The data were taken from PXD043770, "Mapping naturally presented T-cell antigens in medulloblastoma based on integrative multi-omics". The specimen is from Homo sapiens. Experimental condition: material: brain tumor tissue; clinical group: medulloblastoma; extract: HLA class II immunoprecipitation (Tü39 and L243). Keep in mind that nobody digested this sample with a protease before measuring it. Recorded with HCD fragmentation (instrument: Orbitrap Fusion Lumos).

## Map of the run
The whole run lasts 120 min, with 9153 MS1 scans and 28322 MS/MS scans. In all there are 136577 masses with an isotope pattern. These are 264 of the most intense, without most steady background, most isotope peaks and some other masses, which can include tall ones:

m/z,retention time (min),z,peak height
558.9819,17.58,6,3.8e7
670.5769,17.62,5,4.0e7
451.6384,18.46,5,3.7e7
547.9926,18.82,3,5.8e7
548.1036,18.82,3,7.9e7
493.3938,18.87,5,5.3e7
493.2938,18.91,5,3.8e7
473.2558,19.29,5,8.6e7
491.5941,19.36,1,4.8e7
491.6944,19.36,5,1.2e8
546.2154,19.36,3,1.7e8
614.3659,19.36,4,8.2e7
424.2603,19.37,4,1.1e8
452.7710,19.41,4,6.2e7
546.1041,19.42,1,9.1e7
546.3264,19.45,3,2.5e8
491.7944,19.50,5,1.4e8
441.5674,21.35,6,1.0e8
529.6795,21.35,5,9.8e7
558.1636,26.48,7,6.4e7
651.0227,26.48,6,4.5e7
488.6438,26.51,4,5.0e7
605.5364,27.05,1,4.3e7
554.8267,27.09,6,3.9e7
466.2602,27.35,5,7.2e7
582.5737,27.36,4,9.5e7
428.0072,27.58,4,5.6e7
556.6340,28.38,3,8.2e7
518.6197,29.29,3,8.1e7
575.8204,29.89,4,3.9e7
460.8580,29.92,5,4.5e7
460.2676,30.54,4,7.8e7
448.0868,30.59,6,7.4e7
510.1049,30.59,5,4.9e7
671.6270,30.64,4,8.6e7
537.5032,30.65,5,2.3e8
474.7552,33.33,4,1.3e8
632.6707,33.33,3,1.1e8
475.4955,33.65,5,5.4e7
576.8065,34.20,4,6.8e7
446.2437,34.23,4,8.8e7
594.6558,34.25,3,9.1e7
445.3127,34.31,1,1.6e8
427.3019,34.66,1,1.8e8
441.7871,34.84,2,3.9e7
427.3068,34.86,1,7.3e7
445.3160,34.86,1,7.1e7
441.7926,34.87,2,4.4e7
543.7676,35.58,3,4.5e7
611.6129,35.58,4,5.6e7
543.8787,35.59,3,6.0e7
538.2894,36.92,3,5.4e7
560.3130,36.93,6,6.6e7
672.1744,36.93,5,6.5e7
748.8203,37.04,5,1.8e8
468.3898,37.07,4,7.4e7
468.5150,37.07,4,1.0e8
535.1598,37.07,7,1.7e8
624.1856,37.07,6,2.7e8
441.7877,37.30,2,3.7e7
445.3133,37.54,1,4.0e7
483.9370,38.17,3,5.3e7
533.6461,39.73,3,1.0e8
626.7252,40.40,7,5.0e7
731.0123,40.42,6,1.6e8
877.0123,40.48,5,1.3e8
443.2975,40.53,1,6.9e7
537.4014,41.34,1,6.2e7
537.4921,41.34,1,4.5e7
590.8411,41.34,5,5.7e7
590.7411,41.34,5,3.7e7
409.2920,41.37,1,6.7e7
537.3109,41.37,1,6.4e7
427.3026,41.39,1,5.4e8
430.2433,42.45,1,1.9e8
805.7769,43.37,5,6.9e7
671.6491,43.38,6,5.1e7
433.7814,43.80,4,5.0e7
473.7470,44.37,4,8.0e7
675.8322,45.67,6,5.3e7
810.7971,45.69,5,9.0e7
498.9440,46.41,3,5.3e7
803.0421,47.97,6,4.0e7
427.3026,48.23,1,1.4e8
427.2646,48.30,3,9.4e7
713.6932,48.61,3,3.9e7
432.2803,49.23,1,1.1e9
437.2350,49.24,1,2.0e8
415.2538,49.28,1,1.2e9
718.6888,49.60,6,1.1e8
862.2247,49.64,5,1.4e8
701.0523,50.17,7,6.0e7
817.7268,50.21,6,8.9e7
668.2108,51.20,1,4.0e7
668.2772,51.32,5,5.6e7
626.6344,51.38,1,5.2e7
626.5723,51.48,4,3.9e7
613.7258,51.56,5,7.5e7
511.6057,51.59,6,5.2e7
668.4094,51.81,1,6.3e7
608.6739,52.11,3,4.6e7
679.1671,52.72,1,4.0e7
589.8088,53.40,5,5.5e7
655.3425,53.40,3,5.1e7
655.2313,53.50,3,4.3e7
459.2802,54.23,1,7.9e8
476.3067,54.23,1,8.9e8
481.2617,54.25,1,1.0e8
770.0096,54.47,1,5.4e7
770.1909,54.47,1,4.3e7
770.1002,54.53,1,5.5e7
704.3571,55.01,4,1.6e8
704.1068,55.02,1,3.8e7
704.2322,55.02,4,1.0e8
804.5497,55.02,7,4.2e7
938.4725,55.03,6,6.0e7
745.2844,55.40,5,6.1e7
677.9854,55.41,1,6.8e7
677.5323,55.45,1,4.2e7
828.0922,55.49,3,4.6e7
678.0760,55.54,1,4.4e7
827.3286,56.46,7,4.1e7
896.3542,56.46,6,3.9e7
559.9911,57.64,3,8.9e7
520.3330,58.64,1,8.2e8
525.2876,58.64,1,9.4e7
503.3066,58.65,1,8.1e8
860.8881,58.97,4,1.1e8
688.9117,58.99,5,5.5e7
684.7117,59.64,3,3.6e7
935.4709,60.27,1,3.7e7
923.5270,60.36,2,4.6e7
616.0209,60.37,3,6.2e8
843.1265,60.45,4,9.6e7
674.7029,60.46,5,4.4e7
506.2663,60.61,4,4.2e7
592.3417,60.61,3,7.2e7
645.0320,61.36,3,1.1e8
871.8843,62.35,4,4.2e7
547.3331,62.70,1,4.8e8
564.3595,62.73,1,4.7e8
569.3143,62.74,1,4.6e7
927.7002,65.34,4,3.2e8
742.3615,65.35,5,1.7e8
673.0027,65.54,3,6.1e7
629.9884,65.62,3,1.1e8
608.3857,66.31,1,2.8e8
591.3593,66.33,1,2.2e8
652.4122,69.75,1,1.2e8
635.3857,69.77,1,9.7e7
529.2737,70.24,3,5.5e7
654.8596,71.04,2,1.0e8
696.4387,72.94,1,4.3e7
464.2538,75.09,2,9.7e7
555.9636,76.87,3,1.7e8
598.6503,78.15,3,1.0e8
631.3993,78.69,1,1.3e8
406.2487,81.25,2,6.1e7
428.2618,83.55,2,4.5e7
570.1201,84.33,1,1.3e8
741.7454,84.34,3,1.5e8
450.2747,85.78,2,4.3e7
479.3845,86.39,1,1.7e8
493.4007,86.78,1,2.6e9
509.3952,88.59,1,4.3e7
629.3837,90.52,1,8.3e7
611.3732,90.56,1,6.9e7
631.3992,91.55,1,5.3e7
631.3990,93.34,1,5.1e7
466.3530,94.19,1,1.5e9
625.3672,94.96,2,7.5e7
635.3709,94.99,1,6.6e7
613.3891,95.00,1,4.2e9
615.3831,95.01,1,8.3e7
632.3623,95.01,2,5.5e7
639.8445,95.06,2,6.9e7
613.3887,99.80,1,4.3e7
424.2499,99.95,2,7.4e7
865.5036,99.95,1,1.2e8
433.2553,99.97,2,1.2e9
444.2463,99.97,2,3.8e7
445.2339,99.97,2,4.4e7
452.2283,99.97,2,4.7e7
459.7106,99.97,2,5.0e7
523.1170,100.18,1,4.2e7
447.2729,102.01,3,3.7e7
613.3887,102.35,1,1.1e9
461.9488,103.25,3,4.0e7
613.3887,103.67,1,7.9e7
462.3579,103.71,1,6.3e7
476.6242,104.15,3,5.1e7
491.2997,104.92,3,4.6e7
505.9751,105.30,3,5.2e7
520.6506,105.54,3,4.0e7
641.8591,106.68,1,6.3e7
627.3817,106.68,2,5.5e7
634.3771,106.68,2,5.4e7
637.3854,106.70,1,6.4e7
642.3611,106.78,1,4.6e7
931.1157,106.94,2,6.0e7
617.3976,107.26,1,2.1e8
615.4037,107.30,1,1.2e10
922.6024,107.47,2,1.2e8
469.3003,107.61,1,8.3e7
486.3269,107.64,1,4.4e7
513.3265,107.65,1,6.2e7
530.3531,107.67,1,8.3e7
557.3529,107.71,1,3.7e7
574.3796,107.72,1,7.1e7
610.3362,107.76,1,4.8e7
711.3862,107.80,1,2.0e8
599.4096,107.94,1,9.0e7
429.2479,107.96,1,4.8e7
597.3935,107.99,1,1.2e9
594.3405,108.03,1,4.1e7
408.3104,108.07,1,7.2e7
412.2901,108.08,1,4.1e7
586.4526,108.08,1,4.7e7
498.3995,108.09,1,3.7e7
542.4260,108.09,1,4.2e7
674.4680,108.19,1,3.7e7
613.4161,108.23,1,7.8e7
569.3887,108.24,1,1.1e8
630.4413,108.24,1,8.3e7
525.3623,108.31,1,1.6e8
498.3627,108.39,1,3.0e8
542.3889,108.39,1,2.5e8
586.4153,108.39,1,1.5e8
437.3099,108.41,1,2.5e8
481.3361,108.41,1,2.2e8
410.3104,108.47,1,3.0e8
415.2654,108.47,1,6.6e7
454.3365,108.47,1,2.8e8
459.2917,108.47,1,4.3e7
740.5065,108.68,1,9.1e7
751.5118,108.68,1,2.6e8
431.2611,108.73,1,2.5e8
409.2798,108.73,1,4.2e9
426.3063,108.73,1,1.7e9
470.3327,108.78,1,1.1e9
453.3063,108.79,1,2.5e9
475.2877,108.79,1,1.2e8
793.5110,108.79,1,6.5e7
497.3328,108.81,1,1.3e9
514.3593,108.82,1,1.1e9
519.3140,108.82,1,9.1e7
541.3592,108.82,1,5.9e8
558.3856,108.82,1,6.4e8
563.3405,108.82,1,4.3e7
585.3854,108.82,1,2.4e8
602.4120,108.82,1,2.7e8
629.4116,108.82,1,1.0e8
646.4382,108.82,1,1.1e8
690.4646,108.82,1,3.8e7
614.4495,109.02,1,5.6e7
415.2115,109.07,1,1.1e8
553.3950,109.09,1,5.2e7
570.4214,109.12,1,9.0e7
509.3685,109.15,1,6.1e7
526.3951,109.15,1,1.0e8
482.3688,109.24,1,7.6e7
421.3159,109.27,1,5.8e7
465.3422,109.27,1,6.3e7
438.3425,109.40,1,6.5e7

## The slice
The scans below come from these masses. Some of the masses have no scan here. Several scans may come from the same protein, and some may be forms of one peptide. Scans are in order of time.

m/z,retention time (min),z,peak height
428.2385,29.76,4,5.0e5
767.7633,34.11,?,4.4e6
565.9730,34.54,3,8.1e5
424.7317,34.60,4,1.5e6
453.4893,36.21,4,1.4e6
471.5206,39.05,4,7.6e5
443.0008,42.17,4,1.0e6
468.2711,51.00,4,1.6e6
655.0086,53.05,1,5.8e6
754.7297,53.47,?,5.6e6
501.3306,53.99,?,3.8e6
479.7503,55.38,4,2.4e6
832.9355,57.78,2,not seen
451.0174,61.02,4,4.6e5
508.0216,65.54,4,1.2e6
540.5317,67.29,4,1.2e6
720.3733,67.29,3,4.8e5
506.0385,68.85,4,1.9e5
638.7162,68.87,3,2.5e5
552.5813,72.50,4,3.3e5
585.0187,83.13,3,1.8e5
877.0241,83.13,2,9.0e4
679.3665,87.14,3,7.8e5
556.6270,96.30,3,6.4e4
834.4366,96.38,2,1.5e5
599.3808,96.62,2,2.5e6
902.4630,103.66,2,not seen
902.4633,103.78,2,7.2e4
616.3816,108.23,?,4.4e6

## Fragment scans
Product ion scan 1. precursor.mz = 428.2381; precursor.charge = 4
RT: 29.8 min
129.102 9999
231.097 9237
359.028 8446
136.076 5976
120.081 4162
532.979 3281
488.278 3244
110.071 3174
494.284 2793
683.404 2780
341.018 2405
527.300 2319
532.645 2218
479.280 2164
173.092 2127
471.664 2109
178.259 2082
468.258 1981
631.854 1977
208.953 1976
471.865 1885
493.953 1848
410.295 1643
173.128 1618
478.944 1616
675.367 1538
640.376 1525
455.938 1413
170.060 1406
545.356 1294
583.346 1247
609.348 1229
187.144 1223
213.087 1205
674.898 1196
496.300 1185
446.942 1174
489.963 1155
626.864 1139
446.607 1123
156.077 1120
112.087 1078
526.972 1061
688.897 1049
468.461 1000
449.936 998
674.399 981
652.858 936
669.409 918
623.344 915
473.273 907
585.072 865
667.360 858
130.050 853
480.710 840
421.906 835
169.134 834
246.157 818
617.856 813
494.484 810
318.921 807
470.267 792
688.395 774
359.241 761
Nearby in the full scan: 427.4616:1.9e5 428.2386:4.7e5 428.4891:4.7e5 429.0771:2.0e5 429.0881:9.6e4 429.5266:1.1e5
Ion assignments: 112.09 Imm-R-NH3 | 120.08 Imm-F | 136.08 Imm-Y | 213.09 y2-H2O | 231.10 y2 | 455.94 b11+++ | 493.95 b12+++ | 494.28 b12+++ iso1 | 545.36 b4 | 583.35 b9++ | 617.86 b10-H2O++ | 626.86 b10++ | 674.40 b11-H2O++ | 674.90 b11-H2O++ iso1 | 683.40 b11++
Putative peptide: FRLKSYKNKSLNPD 0.90

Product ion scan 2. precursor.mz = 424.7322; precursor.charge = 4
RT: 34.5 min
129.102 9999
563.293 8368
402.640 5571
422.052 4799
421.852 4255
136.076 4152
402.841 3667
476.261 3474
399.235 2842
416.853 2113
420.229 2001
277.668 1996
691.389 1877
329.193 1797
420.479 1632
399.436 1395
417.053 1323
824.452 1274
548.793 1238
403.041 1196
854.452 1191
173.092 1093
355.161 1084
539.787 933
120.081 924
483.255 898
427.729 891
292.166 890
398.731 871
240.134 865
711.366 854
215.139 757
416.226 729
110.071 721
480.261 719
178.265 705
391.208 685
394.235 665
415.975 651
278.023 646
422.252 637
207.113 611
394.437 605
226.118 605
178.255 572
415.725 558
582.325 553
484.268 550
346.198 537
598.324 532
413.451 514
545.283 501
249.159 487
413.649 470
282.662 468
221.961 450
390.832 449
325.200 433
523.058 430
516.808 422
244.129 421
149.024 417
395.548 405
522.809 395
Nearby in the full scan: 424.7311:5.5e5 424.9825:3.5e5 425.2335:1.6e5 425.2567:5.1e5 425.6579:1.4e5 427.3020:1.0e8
Ion assignments: 120.08 Imm-F | 136.08 Imm-Y | 173.09 y2 | 240.13 b2-H2O | 244.13 int KD | 292.17 int YK | 329.19 y3 | 346.20 y6++ | 355.16 b3-H2O | 391.21 int SFR | 420.23 parent-H2O++++ | 420.48 parent-NH3++++ | 427.73 y7++ | 476.26 y4 | 480.26 y12+++ | 483.26 b4-H2O | 484.27 y8++ | 539.79 y9-H2O++ | 545.28 y5-H2O | 548.79 y9++ | 563.29 y5 | 582.33 b5-H2O | 598.32 y10++ | 691.39 y6 | 711.37 b6-H2O | 824.45 b7-H2O | 854.45 y7
Putative peptide: EKDKVEIYKSFRPG 0.99

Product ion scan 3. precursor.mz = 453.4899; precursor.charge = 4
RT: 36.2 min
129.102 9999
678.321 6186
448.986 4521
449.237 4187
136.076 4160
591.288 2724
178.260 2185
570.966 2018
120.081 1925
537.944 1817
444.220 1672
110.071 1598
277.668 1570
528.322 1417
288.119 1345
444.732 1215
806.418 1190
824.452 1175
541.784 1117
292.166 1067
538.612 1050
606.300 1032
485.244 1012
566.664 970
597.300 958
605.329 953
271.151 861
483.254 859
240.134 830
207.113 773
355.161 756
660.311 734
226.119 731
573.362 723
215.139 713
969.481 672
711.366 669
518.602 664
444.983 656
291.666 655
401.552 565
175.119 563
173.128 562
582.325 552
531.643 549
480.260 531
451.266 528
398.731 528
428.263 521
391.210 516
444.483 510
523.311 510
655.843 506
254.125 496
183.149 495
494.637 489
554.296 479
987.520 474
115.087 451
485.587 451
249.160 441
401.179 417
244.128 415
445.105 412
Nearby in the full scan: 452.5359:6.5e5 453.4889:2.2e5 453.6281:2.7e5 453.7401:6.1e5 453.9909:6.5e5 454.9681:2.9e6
Relative to scan 2, this peptide measures about 115.03 Da heavier. Moved by the same mass: that scan's y2 to 288.12 (y3 here), y3 to 444.22 (y4 here), y4 to 591.29 (y5 here), y5 to 678.32 (y6 here), y6 to 806.42 (y7 here).
Ion assignments: 120.08 Imm-F | 136.08 Imm-Y | 240.13 b2-H2O | 244.13 int KD | 288.12 y3 | 291.67 b5-H2O++ | 292.17 int YK | 355.16 b3-H2O | 391.21 int SFR | 444.22 y4 | 448.99 parent-H2O++++ | 449.24 parent-NH3++++ | 480.26 y12+++ | 483.25 b4-H2O | 485.24 y8++ | 518.60 y13+++ | 541.78 y9++ | 582.33 b5-H2O | 591.29 y5 | 597.30 y10-H2O++ | 606.30 y10++ | 655.84 y11++ | 660.31 y6-H2O | 678.32 y6 | 711.37 b6-H2O | 806.42 y7 | 824.45 b7-H2O | 969.48 y8 | 987.52 b8-H2O
Putative peptide: EKDKVEIYKSFRPGD 0.99

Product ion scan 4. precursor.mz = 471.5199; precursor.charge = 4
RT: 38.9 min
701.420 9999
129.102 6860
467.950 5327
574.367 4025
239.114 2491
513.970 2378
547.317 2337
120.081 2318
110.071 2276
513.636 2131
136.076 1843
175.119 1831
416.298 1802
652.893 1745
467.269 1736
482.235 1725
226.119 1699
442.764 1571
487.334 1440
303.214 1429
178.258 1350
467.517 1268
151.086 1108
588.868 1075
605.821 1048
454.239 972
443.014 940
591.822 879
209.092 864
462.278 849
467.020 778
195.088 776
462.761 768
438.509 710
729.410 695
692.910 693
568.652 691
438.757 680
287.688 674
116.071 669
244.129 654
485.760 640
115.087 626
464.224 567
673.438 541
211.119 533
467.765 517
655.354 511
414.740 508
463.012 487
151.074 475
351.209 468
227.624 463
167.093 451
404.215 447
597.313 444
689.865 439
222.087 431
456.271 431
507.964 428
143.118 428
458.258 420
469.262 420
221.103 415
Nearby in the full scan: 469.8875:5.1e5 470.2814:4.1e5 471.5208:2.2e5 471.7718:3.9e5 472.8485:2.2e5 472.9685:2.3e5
Ion assignments: 110.07 Imm-H | 120.08 Imm-F | 175.12 y1 | 211.12 int TH-CO | 221.10 int TH-H2O | 226.12 b2-H2O | 239.11 int TH | 244.13 b2 | 287.69 y5++ | 303.21 y2 | 404.22 b10+++ | 416.30 y3 | 442.76 y15++++ | 443.01 y15++++ iso1 | 454.24 a4 | 464.22 b4-H2O | 467.02 parent-H2O++++ | 467.27 parent-NH3++++ | 467.52 parent-NH3++++ iso1 | 467.77 parent-NH3++++ iso2 | 467.95 y12+++ | 482.24 b4 | 487.33 y4 | 513.64 y13+++ | 513.97 y13+++ iso1 | 547.32 y14+++ | 574.37 y5 | 588.87 y10++ | 597.31 b10-NH3++ | 605.82 b10++ | 652.89 y11++ | 655.35 b11++ | 673.44 y6 | 689.87 b12-H2O++ | 692.91 y12-NH3++ | 701.42 y12++
Putative peptide: DKTHPQFRSIVSALKR 0.98

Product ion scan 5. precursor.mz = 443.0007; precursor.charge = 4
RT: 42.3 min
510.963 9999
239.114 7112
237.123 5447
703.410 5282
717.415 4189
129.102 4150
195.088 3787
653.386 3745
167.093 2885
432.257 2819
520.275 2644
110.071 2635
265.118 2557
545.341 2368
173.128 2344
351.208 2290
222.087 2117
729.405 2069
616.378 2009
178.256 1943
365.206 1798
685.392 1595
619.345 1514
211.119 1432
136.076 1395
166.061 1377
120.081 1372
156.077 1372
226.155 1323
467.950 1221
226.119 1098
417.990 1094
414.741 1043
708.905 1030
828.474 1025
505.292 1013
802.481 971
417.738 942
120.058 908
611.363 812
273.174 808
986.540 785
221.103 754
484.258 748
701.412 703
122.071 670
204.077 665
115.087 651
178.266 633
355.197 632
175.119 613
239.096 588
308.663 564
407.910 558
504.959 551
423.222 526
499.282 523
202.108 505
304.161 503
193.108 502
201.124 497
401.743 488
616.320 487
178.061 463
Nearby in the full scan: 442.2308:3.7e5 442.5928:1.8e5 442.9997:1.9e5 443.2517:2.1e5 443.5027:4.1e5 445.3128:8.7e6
Ion assignments: 110.07 Imm-H | 120.08 Imm-F | 173.13 int SI-CO | 201.12 int SI | 211.12 a2 | 221.10 b2-H2O | 226.12 int PQ | 239.11 b2 | 273.17 y4++ | 304.16 y2 | 401.74 y7++ | 417.74 y14++++ | 417.99 y14++++ iso1 | 432.26 y3 | 484.26 b8++ | 510.96 y13+++ | 545.34 y4 | 616.32 int PQFRS | 616.38 y5 | 653.39 y11++ | 703.41 y6 | 708.91 y12-NH3++ | 717.42 y12++ | 729.41 int PQFRSI | 802.48 y7
Putative peptide: THPQFRSIVSALKRE 0.99

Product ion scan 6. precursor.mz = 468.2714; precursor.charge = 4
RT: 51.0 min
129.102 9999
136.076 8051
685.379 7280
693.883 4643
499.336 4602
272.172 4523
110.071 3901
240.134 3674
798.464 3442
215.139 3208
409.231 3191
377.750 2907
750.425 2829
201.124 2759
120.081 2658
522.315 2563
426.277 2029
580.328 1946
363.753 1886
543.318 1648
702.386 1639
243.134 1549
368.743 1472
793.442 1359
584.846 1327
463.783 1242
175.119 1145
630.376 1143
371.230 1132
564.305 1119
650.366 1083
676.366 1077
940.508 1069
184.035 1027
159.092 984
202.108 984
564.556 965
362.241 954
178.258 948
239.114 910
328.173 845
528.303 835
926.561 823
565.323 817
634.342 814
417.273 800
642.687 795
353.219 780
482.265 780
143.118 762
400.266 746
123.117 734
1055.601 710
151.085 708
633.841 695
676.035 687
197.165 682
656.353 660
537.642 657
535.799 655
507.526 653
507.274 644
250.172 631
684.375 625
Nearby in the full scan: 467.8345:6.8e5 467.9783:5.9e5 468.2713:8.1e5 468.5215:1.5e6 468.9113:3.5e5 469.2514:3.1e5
Ion assignments: 110.07 Imm-H | 136.08 Imm-Y | 175.12 y1 | 201.12 int IS | 215.14 a2 | 243.13 b2 | 272.17 y2 | 353.22 b3-H2O | 371.23 b3 | 409.23 y3 | 463.78 y7++ | 522.32 y4 | 528.30 y8++ | 543.32 y13+++ | 584.85 y9++ | 650.37 y10++ | 684.38 b6-H2O | 685.38 y5 | 693.88 y11++ | 702.39 b6 | 750.43 y12++ | 798.46 y6 | 926.56 y7 | 1055.60 y8
Putative peptide: IEKISMLEKIYIHPR 0.99

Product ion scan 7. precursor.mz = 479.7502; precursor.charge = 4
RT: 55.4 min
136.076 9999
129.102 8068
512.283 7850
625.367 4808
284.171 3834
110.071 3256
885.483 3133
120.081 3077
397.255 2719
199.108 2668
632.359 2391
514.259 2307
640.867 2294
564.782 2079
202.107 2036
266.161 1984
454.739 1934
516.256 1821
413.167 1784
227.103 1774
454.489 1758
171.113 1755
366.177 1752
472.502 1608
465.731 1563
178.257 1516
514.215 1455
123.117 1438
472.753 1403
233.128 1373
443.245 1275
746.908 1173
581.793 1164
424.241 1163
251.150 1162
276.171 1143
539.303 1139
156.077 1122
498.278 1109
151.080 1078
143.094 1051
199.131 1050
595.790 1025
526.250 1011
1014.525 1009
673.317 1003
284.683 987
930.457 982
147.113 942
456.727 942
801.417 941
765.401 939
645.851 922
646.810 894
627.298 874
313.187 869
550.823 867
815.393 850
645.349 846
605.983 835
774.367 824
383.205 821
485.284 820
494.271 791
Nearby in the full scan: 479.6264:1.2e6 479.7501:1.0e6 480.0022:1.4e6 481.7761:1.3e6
Ion assignments: 110.07 Imm-H | 120.08 Imm-F | 129.10 y1-H2O | 136.08 Imm-Y | 147.11 y1 | 171.11 a2 | 199.11 b2 | 199.13 y3++ | 227.10 int PE | 251.15 int IH | 266.16 y2-H2O | 276.17 int FK | 284.17 y2 | 313.19 y5++ | 366.18 int DIH | 397.26 y3 | 413.17 int PEGE | 443.25 y7++ | 454.49 y15++++ | 454.74 y15++++ iso1 | 494.27 y4-H2O | 512.28 y4 | 514.22 b5 | 516.26 b9++ | 526.25 int PEGEI | 564.78 b10++ | 625.37 y5 | 627.30 b6 | 645.35 y10++ | 645.85 y10++ iso1 | 673.32 int PEGEIF | 774.37 b7 | 885.48 y7 | 1014.53 y8
Putative peptide: TPEGEIFKEPYLDIHK 0.99

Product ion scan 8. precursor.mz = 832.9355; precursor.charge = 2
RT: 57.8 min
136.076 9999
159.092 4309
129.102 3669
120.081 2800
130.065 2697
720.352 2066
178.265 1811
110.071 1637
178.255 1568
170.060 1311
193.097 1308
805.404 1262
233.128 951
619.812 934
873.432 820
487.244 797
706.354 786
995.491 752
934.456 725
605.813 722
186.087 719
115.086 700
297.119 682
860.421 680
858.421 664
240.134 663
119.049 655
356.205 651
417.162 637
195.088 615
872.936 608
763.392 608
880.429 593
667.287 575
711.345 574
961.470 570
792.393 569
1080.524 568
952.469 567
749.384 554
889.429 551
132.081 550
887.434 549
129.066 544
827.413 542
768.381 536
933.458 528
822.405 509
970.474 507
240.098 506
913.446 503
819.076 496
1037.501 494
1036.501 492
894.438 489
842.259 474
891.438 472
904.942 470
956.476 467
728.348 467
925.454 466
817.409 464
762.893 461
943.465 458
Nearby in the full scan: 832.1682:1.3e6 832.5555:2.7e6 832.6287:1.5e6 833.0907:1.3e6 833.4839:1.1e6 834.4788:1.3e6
Ion assignments: nothing assigned
Putative peptide: not identified

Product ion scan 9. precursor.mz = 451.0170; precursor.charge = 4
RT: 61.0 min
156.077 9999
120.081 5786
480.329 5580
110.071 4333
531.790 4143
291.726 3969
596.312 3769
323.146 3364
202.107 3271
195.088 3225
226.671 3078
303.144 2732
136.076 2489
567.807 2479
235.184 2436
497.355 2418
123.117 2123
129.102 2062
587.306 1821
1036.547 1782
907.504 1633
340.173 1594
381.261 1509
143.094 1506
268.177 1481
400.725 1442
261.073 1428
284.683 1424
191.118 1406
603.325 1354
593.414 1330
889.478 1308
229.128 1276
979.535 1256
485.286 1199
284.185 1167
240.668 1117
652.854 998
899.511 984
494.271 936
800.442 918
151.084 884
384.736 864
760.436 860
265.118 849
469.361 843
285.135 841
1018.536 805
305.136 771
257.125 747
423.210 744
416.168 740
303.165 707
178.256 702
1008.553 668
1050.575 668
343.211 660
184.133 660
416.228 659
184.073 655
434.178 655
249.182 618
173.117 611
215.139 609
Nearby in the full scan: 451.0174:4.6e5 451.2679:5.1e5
Ion assignments: 110.07 Imm-H | 120.08 Imm-F | 136.08 Imm-Y | 156.08 y1 | 240.67 b4-NH3++ | 249.18 b4++ | 268.18 b2-NH3 | 285.14 y2-H2O | 303.14 y2 | 343.21 y5++ | 381.26 b3-NH3 | 400.73 y6++ | 416.23 y3 | 469.36 a4 | 480.33 b4-NH3 | 497.36 b4 | 531.79 y8++ | 587.31 y9-H2O++ | 593.41 b5-NH3 | 596.31 y9++ | 652.85 y10++ | 800.44 y6 | 899.51 y7
Putative peptide: KRIVIEYVDRIIFH 0.99

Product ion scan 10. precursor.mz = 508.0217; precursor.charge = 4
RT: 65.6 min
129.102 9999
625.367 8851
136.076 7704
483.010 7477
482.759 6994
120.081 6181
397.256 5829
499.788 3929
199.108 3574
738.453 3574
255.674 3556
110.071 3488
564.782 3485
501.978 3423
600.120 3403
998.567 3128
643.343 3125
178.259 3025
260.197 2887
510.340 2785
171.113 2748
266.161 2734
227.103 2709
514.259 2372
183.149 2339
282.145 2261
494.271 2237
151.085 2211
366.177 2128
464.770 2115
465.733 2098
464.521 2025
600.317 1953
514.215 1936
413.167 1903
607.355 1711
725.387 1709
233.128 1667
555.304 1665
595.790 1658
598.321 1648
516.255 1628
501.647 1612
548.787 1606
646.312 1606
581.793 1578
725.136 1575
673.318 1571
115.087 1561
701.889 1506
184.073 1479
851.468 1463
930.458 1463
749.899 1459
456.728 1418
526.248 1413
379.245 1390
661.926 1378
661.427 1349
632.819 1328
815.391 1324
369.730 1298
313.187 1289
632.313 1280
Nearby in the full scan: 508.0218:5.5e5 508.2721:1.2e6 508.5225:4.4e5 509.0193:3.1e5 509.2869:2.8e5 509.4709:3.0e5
Relative to scan 7, the neutral mass is about 113.09 Da heavier. The peaks in common include scan 7's b2, b5, b9++ and b10++. Shifted by that mass, divided by the ion's charge: scan 7's y1 to 260.20 (y2 here), y2 to 397.26 (y3 here), y3 to 510.34 (y4 here), y3++ to 255.67 (y4++ here), y4 to 625.37 (y5 here).
Ion assignments: 110.07 Imm-H | 120.08 Imm-F | 136.08 Imm-Y | 171.11 a2 | 199.11 b2 | 227.10 int PE | 255.67 y4++ | 260.20 y2 | 266.16 int HK | 313.19 y5++ | 366.18 int DIH | 369.73 y6++ | 379.25 y3-H2O | 397.26 y3 | 413.17 int PEGE | 482.76 y16++++ | 483.01 y16++++ iso1 | 494.27 int DIHK | 499.79 y8++ | 510.34 y4 | 514.22 b5 | 516.26 b9++ | 526.25 int PEGEI | 555.30 y9-H2O++ | 564.78 b10++ | 607.36 y5-H2O | 625.37 y5 | 643.34 y16+++ | 646.31 b11++ | 673.32 int PEGEIF | 701.89 y11++ | 738.45 y6 | 851.47 y14++ | 998.57 y8
Putative peptide: TPEGEIFKEPYLDIHKL 0.99

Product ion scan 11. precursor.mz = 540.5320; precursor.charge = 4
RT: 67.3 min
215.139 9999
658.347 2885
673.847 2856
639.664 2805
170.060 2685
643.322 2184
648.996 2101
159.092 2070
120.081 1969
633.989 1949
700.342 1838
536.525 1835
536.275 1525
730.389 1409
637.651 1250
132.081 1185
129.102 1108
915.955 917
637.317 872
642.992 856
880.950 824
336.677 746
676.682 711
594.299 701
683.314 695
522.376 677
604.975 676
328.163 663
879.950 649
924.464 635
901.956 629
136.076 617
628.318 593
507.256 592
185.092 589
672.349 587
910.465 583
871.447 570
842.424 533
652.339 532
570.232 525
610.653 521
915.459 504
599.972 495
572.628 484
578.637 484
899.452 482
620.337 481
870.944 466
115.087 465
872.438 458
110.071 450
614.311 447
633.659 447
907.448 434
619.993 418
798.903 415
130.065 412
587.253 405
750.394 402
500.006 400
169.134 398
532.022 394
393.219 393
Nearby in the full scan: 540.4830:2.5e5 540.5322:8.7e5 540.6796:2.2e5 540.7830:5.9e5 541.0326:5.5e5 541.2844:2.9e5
Ion assignments: 120.08 Imm-F | 159.09 Imm-W | 185.09 int PS | 215.14 y2 | 536.28 parent-NH3++++ | 536.53 parent-NH3++++ iso1 | 570.23 b4-NH3 | 587.25 b4 | 649.00 b15+++ | 658.35 y16+++ | 672.35 a5 | 673.85 y11++ | 683.31 b5-NH3 | 700.34 b5 | 730.39 y12++ | 750.39 b11++ | 798.90 b12-NH3++ | 872.44 b13-NH3++ | 880.95 b13++
Putative peptide: WDRELISERWKNFPSPV 0.99

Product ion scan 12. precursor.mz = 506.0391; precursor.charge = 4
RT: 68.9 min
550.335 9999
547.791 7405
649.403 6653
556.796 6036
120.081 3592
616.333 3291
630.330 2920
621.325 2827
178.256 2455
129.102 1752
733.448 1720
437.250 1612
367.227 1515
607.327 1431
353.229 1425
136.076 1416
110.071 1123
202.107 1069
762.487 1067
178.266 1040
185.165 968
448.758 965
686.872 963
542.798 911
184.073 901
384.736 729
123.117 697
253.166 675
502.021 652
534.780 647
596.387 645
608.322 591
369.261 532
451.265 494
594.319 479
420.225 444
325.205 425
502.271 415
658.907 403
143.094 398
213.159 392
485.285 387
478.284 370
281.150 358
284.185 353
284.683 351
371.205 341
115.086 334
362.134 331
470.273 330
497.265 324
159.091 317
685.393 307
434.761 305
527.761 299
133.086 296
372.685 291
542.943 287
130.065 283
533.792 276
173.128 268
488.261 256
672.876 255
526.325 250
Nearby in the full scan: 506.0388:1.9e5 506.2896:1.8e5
Ion assignments: 110.07 Imm-H | 120.08 Imm-F | 136.08 Imm-Y | 185.17 a2 | 213.16 b2 | 281.15 y2 | 325.21 y5++ | 367.23 b6++ | 369.26 b3 | 420.23 y3-NH3 | 437.25 y3 | 448.76 b7++ | 497.27 b8-H2O++ | 547.79 b9-H2O++ | 550.34 y4 | 556.80 b9++ | 596.39 b5 | 621.33 b10-H2O++ | 630.33 b10++ | 649.40 y5 | 686.87 b11++ | 733.45 b6 | 762.49 y6
Putative peptide: IVRNLHYDTFLVIRYV 0.99

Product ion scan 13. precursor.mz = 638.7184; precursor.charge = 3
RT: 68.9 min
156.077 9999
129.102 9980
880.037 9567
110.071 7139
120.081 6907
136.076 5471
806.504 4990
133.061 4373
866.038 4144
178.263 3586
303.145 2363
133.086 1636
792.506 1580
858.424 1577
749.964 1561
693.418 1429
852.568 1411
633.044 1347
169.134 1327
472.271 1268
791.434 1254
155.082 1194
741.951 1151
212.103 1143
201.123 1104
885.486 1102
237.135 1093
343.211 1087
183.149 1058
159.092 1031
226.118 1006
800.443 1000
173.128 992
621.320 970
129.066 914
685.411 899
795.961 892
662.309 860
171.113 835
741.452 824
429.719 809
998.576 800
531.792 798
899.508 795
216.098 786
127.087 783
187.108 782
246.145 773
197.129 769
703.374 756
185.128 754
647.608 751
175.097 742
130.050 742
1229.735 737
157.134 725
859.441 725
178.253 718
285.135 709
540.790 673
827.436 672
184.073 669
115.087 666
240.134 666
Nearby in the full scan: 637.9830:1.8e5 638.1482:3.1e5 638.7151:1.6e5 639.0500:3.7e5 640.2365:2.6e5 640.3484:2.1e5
Compared with scan 9, this peptide measures about 113.09 Da heavier. The peaks in common include that scan's y1, y2, y5++, y6, y7 and y8++.
Ion assignments: 110.07 Imm-H | 120.08 Imm-F | 136.08 Imm-Y | 156.08 y1 | 285.14 y2-H2O | 303.15 y2 | 343.21 y5++ | 531.79 y8++ | 633.04 parent-NH3+++ | 685.41 y5 | 693.42 b11++ | 741.45 b12-NH3++ | 741.95 b12-NH3++ iso1 | 749.96 b12++ | 800.44 y6 | 806.50 b13++ | 852.57 b7 | 880.04 b14++ | 899.51 y7 | 1229.74 b10
Putative peptide: LKRIVIEYVDRIIFH 0.99

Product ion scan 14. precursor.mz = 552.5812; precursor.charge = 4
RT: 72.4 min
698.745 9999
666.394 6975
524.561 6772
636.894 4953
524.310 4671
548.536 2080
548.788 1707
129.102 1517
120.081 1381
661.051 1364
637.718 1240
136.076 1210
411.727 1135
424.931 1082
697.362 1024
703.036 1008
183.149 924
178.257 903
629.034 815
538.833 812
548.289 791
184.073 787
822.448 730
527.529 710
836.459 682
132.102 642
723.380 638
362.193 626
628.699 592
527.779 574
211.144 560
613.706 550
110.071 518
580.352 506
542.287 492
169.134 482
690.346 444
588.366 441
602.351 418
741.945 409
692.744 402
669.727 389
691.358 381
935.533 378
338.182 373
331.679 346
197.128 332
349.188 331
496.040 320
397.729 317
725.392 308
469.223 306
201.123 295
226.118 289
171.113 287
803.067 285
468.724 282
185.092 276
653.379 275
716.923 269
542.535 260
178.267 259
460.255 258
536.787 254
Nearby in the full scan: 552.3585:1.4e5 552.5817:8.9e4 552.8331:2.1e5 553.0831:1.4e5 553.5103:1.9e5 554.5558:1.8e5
Ion assignments: 120.08 Imm-F | 132.10 y1 | 169.13 int VP-CO | 183.15 a2 | 185.09 int PS | 197.13 int VP | 211.14 b2 | 424.93 y11+++ | 524.31 y19++++ | 524.56 y19++++ iso1 | 538.83 y9++ | 588.37 y10++ | 613.71 y16+++ | 636.89 y11++ | 666.39 y18+++ | 692.74 b19+++ | 698.75 y19+++ | 836.46 b8 | 935.53 b9
Putative peptide: LPSAPRDVVPVLVSSRFVRL 0.90

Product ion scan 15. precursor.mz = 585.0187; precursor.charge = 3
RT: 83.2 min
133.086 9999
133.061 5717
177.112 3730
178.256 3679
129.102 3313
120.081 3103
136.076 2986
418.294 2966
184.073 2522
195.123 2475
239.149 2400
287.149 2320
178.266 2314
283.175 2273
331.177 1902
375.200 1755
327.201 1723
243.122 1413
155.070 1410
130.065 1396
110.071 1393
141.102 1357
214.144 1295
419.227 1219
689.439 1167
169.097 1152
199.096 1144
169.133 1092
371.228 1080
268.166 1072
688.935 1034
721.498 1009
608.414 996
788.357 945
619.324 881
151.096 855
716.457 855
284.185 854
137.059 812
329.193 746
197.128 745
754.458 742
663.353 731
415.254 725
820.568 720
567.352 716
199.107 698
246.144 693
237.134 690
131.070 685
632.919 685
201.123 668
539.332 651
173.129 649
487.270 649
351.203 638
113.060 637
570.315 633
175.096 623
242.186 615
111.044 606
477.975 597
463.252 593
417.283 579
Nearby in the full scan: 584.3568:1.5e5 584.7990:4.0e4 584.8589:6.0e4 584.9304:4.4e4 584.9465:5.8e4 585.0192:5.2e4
Ion assignments: 133.06 y1 | 141.10 a2 | 169.10 b2 | 246.14 y2 | 268.17 b3 | 608.41 b6 | 619.32 y5 | 688.94 b13++ | 689.44 b13++ iso1 | 721.50 b7 | 754.46 b14++ | 820.57 b8
Putative peptide: APVLKVIVNSLKNMIN 0.99

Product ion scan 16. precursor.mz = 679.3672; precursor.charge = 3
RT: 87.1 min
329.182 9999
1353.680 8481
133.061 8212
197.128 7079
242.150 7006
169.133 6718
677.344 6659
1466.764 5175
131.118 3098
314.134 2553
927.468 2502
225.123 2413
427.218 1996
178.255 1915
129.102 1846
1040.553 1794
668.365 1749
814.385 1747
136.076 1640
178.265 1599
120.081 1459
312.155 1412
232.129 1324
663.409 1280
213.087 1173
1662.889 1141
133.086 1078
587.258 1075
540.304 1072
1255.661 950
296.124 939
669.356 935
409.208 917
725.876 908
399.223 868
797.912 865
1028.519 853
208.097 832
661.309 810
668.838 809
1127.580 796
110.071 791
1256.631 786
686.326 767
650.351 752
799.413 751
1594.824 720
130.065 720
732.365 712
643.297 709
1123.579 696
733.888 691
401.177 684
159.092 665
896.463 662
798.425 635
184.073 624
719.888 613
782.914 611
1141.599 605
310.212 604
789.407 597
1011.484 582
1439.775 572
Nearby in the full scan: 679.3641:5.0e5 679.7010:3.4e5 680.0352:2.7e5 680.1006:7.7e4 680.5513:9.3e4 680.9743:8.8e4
Ion assignments: 133.06 y1 | 159.09 Imm-W | 225.12 b2-NH3 | 232.13 y2 | 242.15 b2 | 296.12 int PDT-H2O | 310.21 int IPV | 312.16 y3-NH3 | 314.13 int PDT | 329.18 y3 | 401.18 int RED | 427.22 int PDTI | 540.30 int PDTII | 587.26 int WRED | 650.35 b6-H2O | 668.37 b6 | 686.33 y6 | 782.91 y13-H2O++ | 789.41 b13-NH3++ | 797.91 b13++ | 1011.48 y8-NH3 | 1028.52 y8 | 1127.58 y9 | 1255.66 y10 | 1594.82 b13
Putative peptide: IQPDTIIQVWREDIPVN 0.99

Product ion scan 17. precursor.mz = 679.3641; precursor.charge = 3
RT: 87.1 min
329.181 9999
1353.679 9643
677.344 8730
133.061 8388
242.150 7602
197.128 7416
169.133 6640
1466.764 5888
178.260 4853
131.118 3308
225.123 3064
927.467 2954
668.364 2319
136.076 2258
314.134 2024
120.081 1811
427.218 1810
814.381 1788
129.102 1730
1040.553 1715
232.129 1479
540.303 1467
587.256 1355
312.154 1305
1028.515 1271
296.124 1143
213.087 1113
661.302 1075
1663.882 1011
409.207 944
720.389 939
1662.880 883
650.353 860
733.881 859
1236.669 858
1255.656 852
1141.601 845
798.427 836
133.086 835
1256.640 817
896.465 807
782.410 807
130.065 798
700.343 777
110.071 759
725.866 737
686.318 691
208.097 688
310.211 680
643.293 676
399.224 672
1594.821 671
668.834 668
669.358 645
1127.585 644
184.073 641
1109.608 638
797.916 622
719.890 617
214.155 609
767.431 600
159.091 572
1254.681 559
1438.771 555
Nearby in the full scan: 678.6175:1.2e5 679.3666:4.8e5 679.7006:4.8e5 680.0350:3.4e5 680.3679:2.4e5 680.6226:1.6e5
The same precursor as scan 16 and at about the same time. The peaks in common include scan 16's b6, b13, b13++, y1, y2, y3, y8 and y9.
Ion assignments: 133.06 y1 | 159.09 Imm-W | 214.16 a2 | 225.12 b2-NH3 | 232.13 y2 | 242.15 b2 | 296.12 int PDT-H2O | 310.21 int IPV | 312.15 y3-NH3 | 314.13 int PDT | 329.18 y3 | 427.22 int PDTI | 540.30 int PDTII | 587.26 int WRED | 650.35 b6-H2O | 668.36 b6 | 797.92 b13++ | 1028.52 y8 | 1127.59 y9 | 1594.82 b13
Putative peptide: IQPDTIIQVWREDIPVN 0.99

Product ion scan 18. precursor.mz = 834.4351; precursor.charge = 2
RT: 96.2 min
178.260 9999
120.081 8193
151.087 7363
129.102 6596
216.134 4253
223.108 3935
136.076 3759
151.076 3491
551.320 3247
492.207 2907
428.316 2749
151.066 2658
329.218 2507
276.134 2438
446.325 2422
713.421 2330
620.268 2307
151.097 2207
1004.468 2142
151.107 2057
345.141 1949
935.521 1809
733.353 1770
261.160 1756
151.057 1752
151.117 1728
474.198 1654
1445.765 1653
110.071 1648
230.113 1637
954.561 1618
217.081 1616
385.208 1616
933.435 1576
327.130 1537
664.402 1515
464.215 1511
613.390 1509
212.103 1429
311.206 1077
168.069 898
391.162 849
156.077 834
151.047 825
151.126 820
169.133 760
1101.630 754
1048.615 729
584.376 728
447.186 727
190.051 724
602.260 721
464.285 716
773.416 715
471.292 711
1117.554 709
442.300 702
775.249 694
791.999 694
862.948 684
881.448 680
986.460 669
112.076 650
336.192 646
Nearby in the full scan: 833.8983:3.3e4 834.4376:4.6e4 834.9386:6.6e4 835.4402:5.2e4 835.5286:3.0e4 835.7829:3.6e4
Ion assignments: 120.08 Imm-F | 212.10 b3-H2O | 223.11 y2 | 230.11 b3 | 311.21 int ISK-H2O | 327.13 b4-H2O | 329.22 int ISK | 336.19 y3 | 345.14 b4 | 385.21 int IEAA | 391.16 int DFQ | 442.30 int ISKI | 464.22 a5 | 464.29 y4 | 474.20 b5-H2O | 492.21 b5 | 551.32 y5 | 602.26 b6-H2O | 620.27 b6 | 664.40 y6 | 733.35 b7 | 933.44 b9 | 935.52 y9 | 986.46 b10-H2O | 1004.47 b10 | 1117.55 b11 | 1445.77 b14
Putative peptide: GATDFQIEAAISKIFG 0.99

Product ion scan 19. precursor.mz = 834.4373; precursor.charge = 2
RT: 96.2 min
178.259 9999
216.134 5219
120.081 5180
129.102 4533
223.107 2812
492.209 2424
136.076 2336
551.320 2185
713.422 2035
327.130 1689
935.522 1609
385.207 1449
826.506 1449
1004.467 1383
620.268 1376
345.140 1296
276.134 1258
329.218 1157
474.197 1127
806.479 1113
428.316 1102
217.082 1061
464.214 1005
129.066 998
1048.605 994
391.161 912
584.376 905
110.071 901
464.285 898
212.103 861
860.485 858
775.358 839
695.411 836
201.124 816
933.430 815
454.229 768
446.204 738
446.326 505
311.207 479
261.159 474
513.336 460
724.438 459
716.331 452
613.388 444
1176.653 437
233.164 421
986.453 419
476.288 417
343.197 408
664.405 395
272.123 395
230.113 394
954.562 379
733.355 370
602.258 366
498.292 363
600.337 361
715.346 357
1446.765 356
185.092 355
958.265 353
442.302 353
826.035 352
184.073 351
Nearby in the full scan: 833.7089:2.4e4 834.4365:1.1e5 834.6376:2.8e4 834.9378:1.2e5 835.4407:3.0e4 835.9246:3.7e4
Same precursor as scan 18 and at about the same time. Shared peaks include scan 18's b7, b9, b10, y2, y4, y5, y6 and y9.
Ion assignments: 120.08 Imm-F | 129.07 b2 | 212.10 b3-H2O | 223.11 y2 | 230.11 b3 | 272.12 int EAA | 311.21 int ISK-H2O | 327.13 b4-H2O | 329.22 int ISK | 343.20 int AAIS | 345.14 b4 | 385.21 int IEAA | 391.16 int DFQ | 442.30 int ISKI | 464.21 a5 | 464.29 y4 | 474.20 b5-H2O | 476.29 int SKIF | 492.21 b5 | 551.32 y5 | 602.26 b6-H2O | 620.27 b6 | 664.41 y6 | 715.35 b7-H2O | 716.33 b7-NH3 | 733.36 b7 | 806.48 y8 | 933.43 b9 | 935.52 y9 | 986.45 b10-H2O | 1004.47 b10 | 1048.61 y10 | 1176.65 y11
Putative peptide: GATDFQIEAAISKIFG 0.99

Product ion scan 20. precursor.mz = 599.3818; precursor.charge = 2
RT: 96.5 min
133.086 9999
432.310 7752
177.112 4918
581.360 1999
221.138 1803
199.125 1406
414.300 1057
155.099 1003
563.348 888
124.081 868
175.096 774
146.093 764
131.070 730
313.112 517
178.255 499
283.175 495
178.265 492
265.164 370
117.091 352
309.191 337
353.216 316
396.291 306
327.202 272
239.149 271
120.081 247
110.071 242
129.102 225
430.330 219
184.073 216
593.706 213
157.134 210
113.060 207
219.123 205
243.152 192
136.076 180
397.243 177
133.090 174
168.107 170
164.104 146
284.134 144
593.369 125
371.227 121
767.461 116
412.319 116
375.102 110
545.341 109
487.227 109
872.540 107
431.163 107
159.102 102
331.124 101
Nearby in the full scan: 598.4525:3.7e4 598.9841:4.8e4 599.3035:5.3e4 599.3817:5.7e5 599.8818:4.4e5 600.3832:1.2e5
Ion assignments: nothing assigned
Putative peptide: no peptide assigned

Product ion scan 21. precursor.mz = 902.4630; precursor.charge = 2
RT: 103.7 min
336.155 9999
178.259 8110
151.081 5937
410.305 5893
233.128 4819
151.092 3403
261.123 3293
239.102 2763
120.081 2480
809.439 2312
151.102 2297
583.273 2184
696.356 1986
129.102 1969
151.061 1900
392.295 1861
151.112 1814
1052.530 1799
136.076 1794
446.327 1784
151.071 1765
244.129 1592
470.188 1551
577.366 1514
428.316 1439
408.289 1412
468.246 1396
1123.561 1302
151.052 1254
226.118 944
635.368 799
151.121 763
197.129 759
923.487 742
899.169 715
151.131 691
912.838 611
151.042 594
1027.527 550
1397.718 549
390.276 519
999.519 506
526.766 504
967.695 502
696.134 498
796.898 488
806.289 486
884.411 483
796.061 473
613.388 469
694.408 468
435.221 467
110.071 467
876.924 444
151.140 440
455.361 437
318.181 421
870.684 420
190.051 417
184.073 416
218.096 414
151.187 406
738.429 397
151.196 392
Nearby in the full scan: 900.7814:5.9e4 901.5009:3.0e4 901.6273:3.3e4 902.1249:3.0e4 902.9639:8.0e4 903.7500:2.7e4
Ion assignments: 120.08 Imm-F | 136.08 Imm-Y | 239.10 y2 | 318.18 int AFV | 336.16 y3 | 435.22 y4 | 468.25 int PQEI | 470.19 b4 | 583.27 b5 | 694.41 int PQEILL | 696.36 b6 | 809.44 b7 | 923.49 b8 | 1052.53 b9 | 1123.56 b10
Putative peptide: DPQEILLNEAFVVPYG 0.99

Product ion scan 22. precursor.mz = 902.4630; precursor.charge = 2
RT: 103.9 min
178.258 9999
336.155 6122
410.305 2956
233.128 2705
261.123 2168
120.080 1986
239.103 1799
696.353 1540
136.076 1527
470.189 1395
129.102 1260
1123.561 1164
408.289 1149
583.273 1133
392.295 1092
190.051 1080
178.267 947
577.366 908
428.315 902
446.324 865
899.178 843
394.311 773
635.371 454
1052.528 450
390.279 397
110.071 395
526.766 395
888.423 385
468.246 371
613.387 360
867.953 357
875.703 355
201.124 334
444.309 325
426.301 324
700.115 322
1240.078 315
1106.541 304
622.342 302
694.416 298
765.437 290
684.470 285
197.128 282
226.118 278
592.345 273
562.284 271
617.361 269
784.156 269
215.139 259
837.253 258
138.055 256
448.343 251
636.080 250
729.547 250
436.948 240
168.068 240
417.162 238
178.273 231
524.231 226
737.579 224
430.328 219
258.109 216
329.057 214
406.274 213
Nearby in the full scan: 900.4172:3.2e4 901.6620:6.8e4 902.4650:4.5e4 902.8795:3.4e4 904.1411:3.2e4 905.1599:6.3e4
Same precursor as scan 21 and at about the same time. Recurring here: that scan's b4, b5, b6, b9, b10, y2 and y3.
Ion assignments: 120.08 Imm-F | 136.08 Imm-Y | 239.10 y2 | 336.16 y3 | 468.25 int PQEI | 470.19 b4 | 583.27 b5 | 694.42 int PQEILL | 696.35 b6 | 1052.53 b9 | 1106.54 b10-NH3 | 1123.56 b10
Putative peptide: DPQEILLNEAFVVPYG 0.90

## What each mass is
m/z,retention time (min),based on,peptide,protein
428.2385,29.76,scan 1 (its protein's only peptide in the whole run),FRLKSYKNKSLNPD,KPNA1 (rests on one peptide)
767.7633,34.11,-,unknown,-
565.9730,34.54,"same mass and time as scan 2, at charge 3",EKDKVEIYKSFRPG,EXOSC1
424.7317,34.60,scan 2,EKDKVEIYKSFRPG,EXOSC1
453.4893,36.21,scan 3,EKDKVEIYKSFRPGD,EXOSC1
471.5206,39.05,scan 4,DKTHPQFRSIVSALKR,C5
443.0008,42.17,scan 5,THPQFRSIVSALKRE,C5
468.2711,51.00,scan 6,IEKISMLEKIYIHPR,F2
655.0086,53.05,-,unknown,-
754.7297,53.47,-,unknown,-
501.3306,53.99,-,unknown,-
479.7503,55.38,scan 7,TPEGEIFKEPYLDIHK,HHIP
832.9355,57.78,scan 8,unknown,-
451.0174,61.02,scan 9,KRIVIEYVDRIIFH,CFI
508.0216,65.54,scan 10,TPEGEIFKEPYLDIHKL,HHIP
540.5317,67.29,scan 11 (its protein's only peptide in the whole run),WDRELISERWKNFPSPV,HPX (rests on one peptide)
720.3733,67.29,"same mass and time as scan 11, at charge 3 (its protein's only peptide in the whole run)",WDRELISERWKNFPSPV,HPX (rests on one peptide)
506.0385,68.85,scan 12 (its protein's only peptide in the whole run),IVRNLHYDTFLVIRYV,LMAN2L (rests on one peptide)
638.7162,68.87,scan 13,LKRIVIEYVDRIIFH,CFI
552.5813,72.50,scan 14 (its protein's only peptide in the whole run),LPSAPRDVVPVLVSSRFVRL,DCC (rests on one peptide)
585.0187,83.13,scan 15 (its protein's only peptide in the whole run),APVLKVIVNSLKNMIN,ASAH1 (rests on one peptide)
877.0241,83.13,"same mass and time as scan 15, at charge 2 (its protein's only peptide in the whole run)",APVLKVIVNSLKNMIN,ASAH1 (rests on one peptide)
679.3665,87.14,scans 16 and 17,IQPDTIIQVWREDIPVN,HEXA
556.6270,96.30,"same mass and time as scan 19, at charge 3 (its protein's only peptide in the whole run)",GATDFQIEAAISKIFG,ACADVL (rests on one peptide)
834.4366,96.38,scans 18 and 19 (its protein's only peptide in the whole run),GATDFQIEAAISKIFG,ACADVL (rests on one peptide)
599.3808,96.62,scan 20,unknown,-
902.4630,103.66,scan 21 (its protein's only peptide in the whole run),DPQEILLNEAFVVPYG,BCHE (rests on one peptide)
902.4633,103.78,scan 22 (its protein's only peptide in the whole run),DPQEILLNEAFVVPYG,BCHE (rests on one peptide)
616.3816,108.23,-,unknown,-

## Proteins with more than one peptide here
- Scans 2 and 3: 2 peptides of Exosome complex component CSL4 (EXOSC1, Q9Y3B2). These scans cover residues 112-126 of its 195 residues.
- Scans 4 and 5: 2 peptides of Complement C5 (C5, P01031). These scans cover residues 1199-1215 of its 1676 residues.
- Scans 7 and 10: 2 peptides of Hedgehog-interacting protein (HHIP, Q96QV1). These scans cover residues 255-271 of its 700 residues.
- Scans 9 and 13: 2 peptides of Complement factor I (CFI, P05156). These scans cover residues 404-418 of its 583 residues.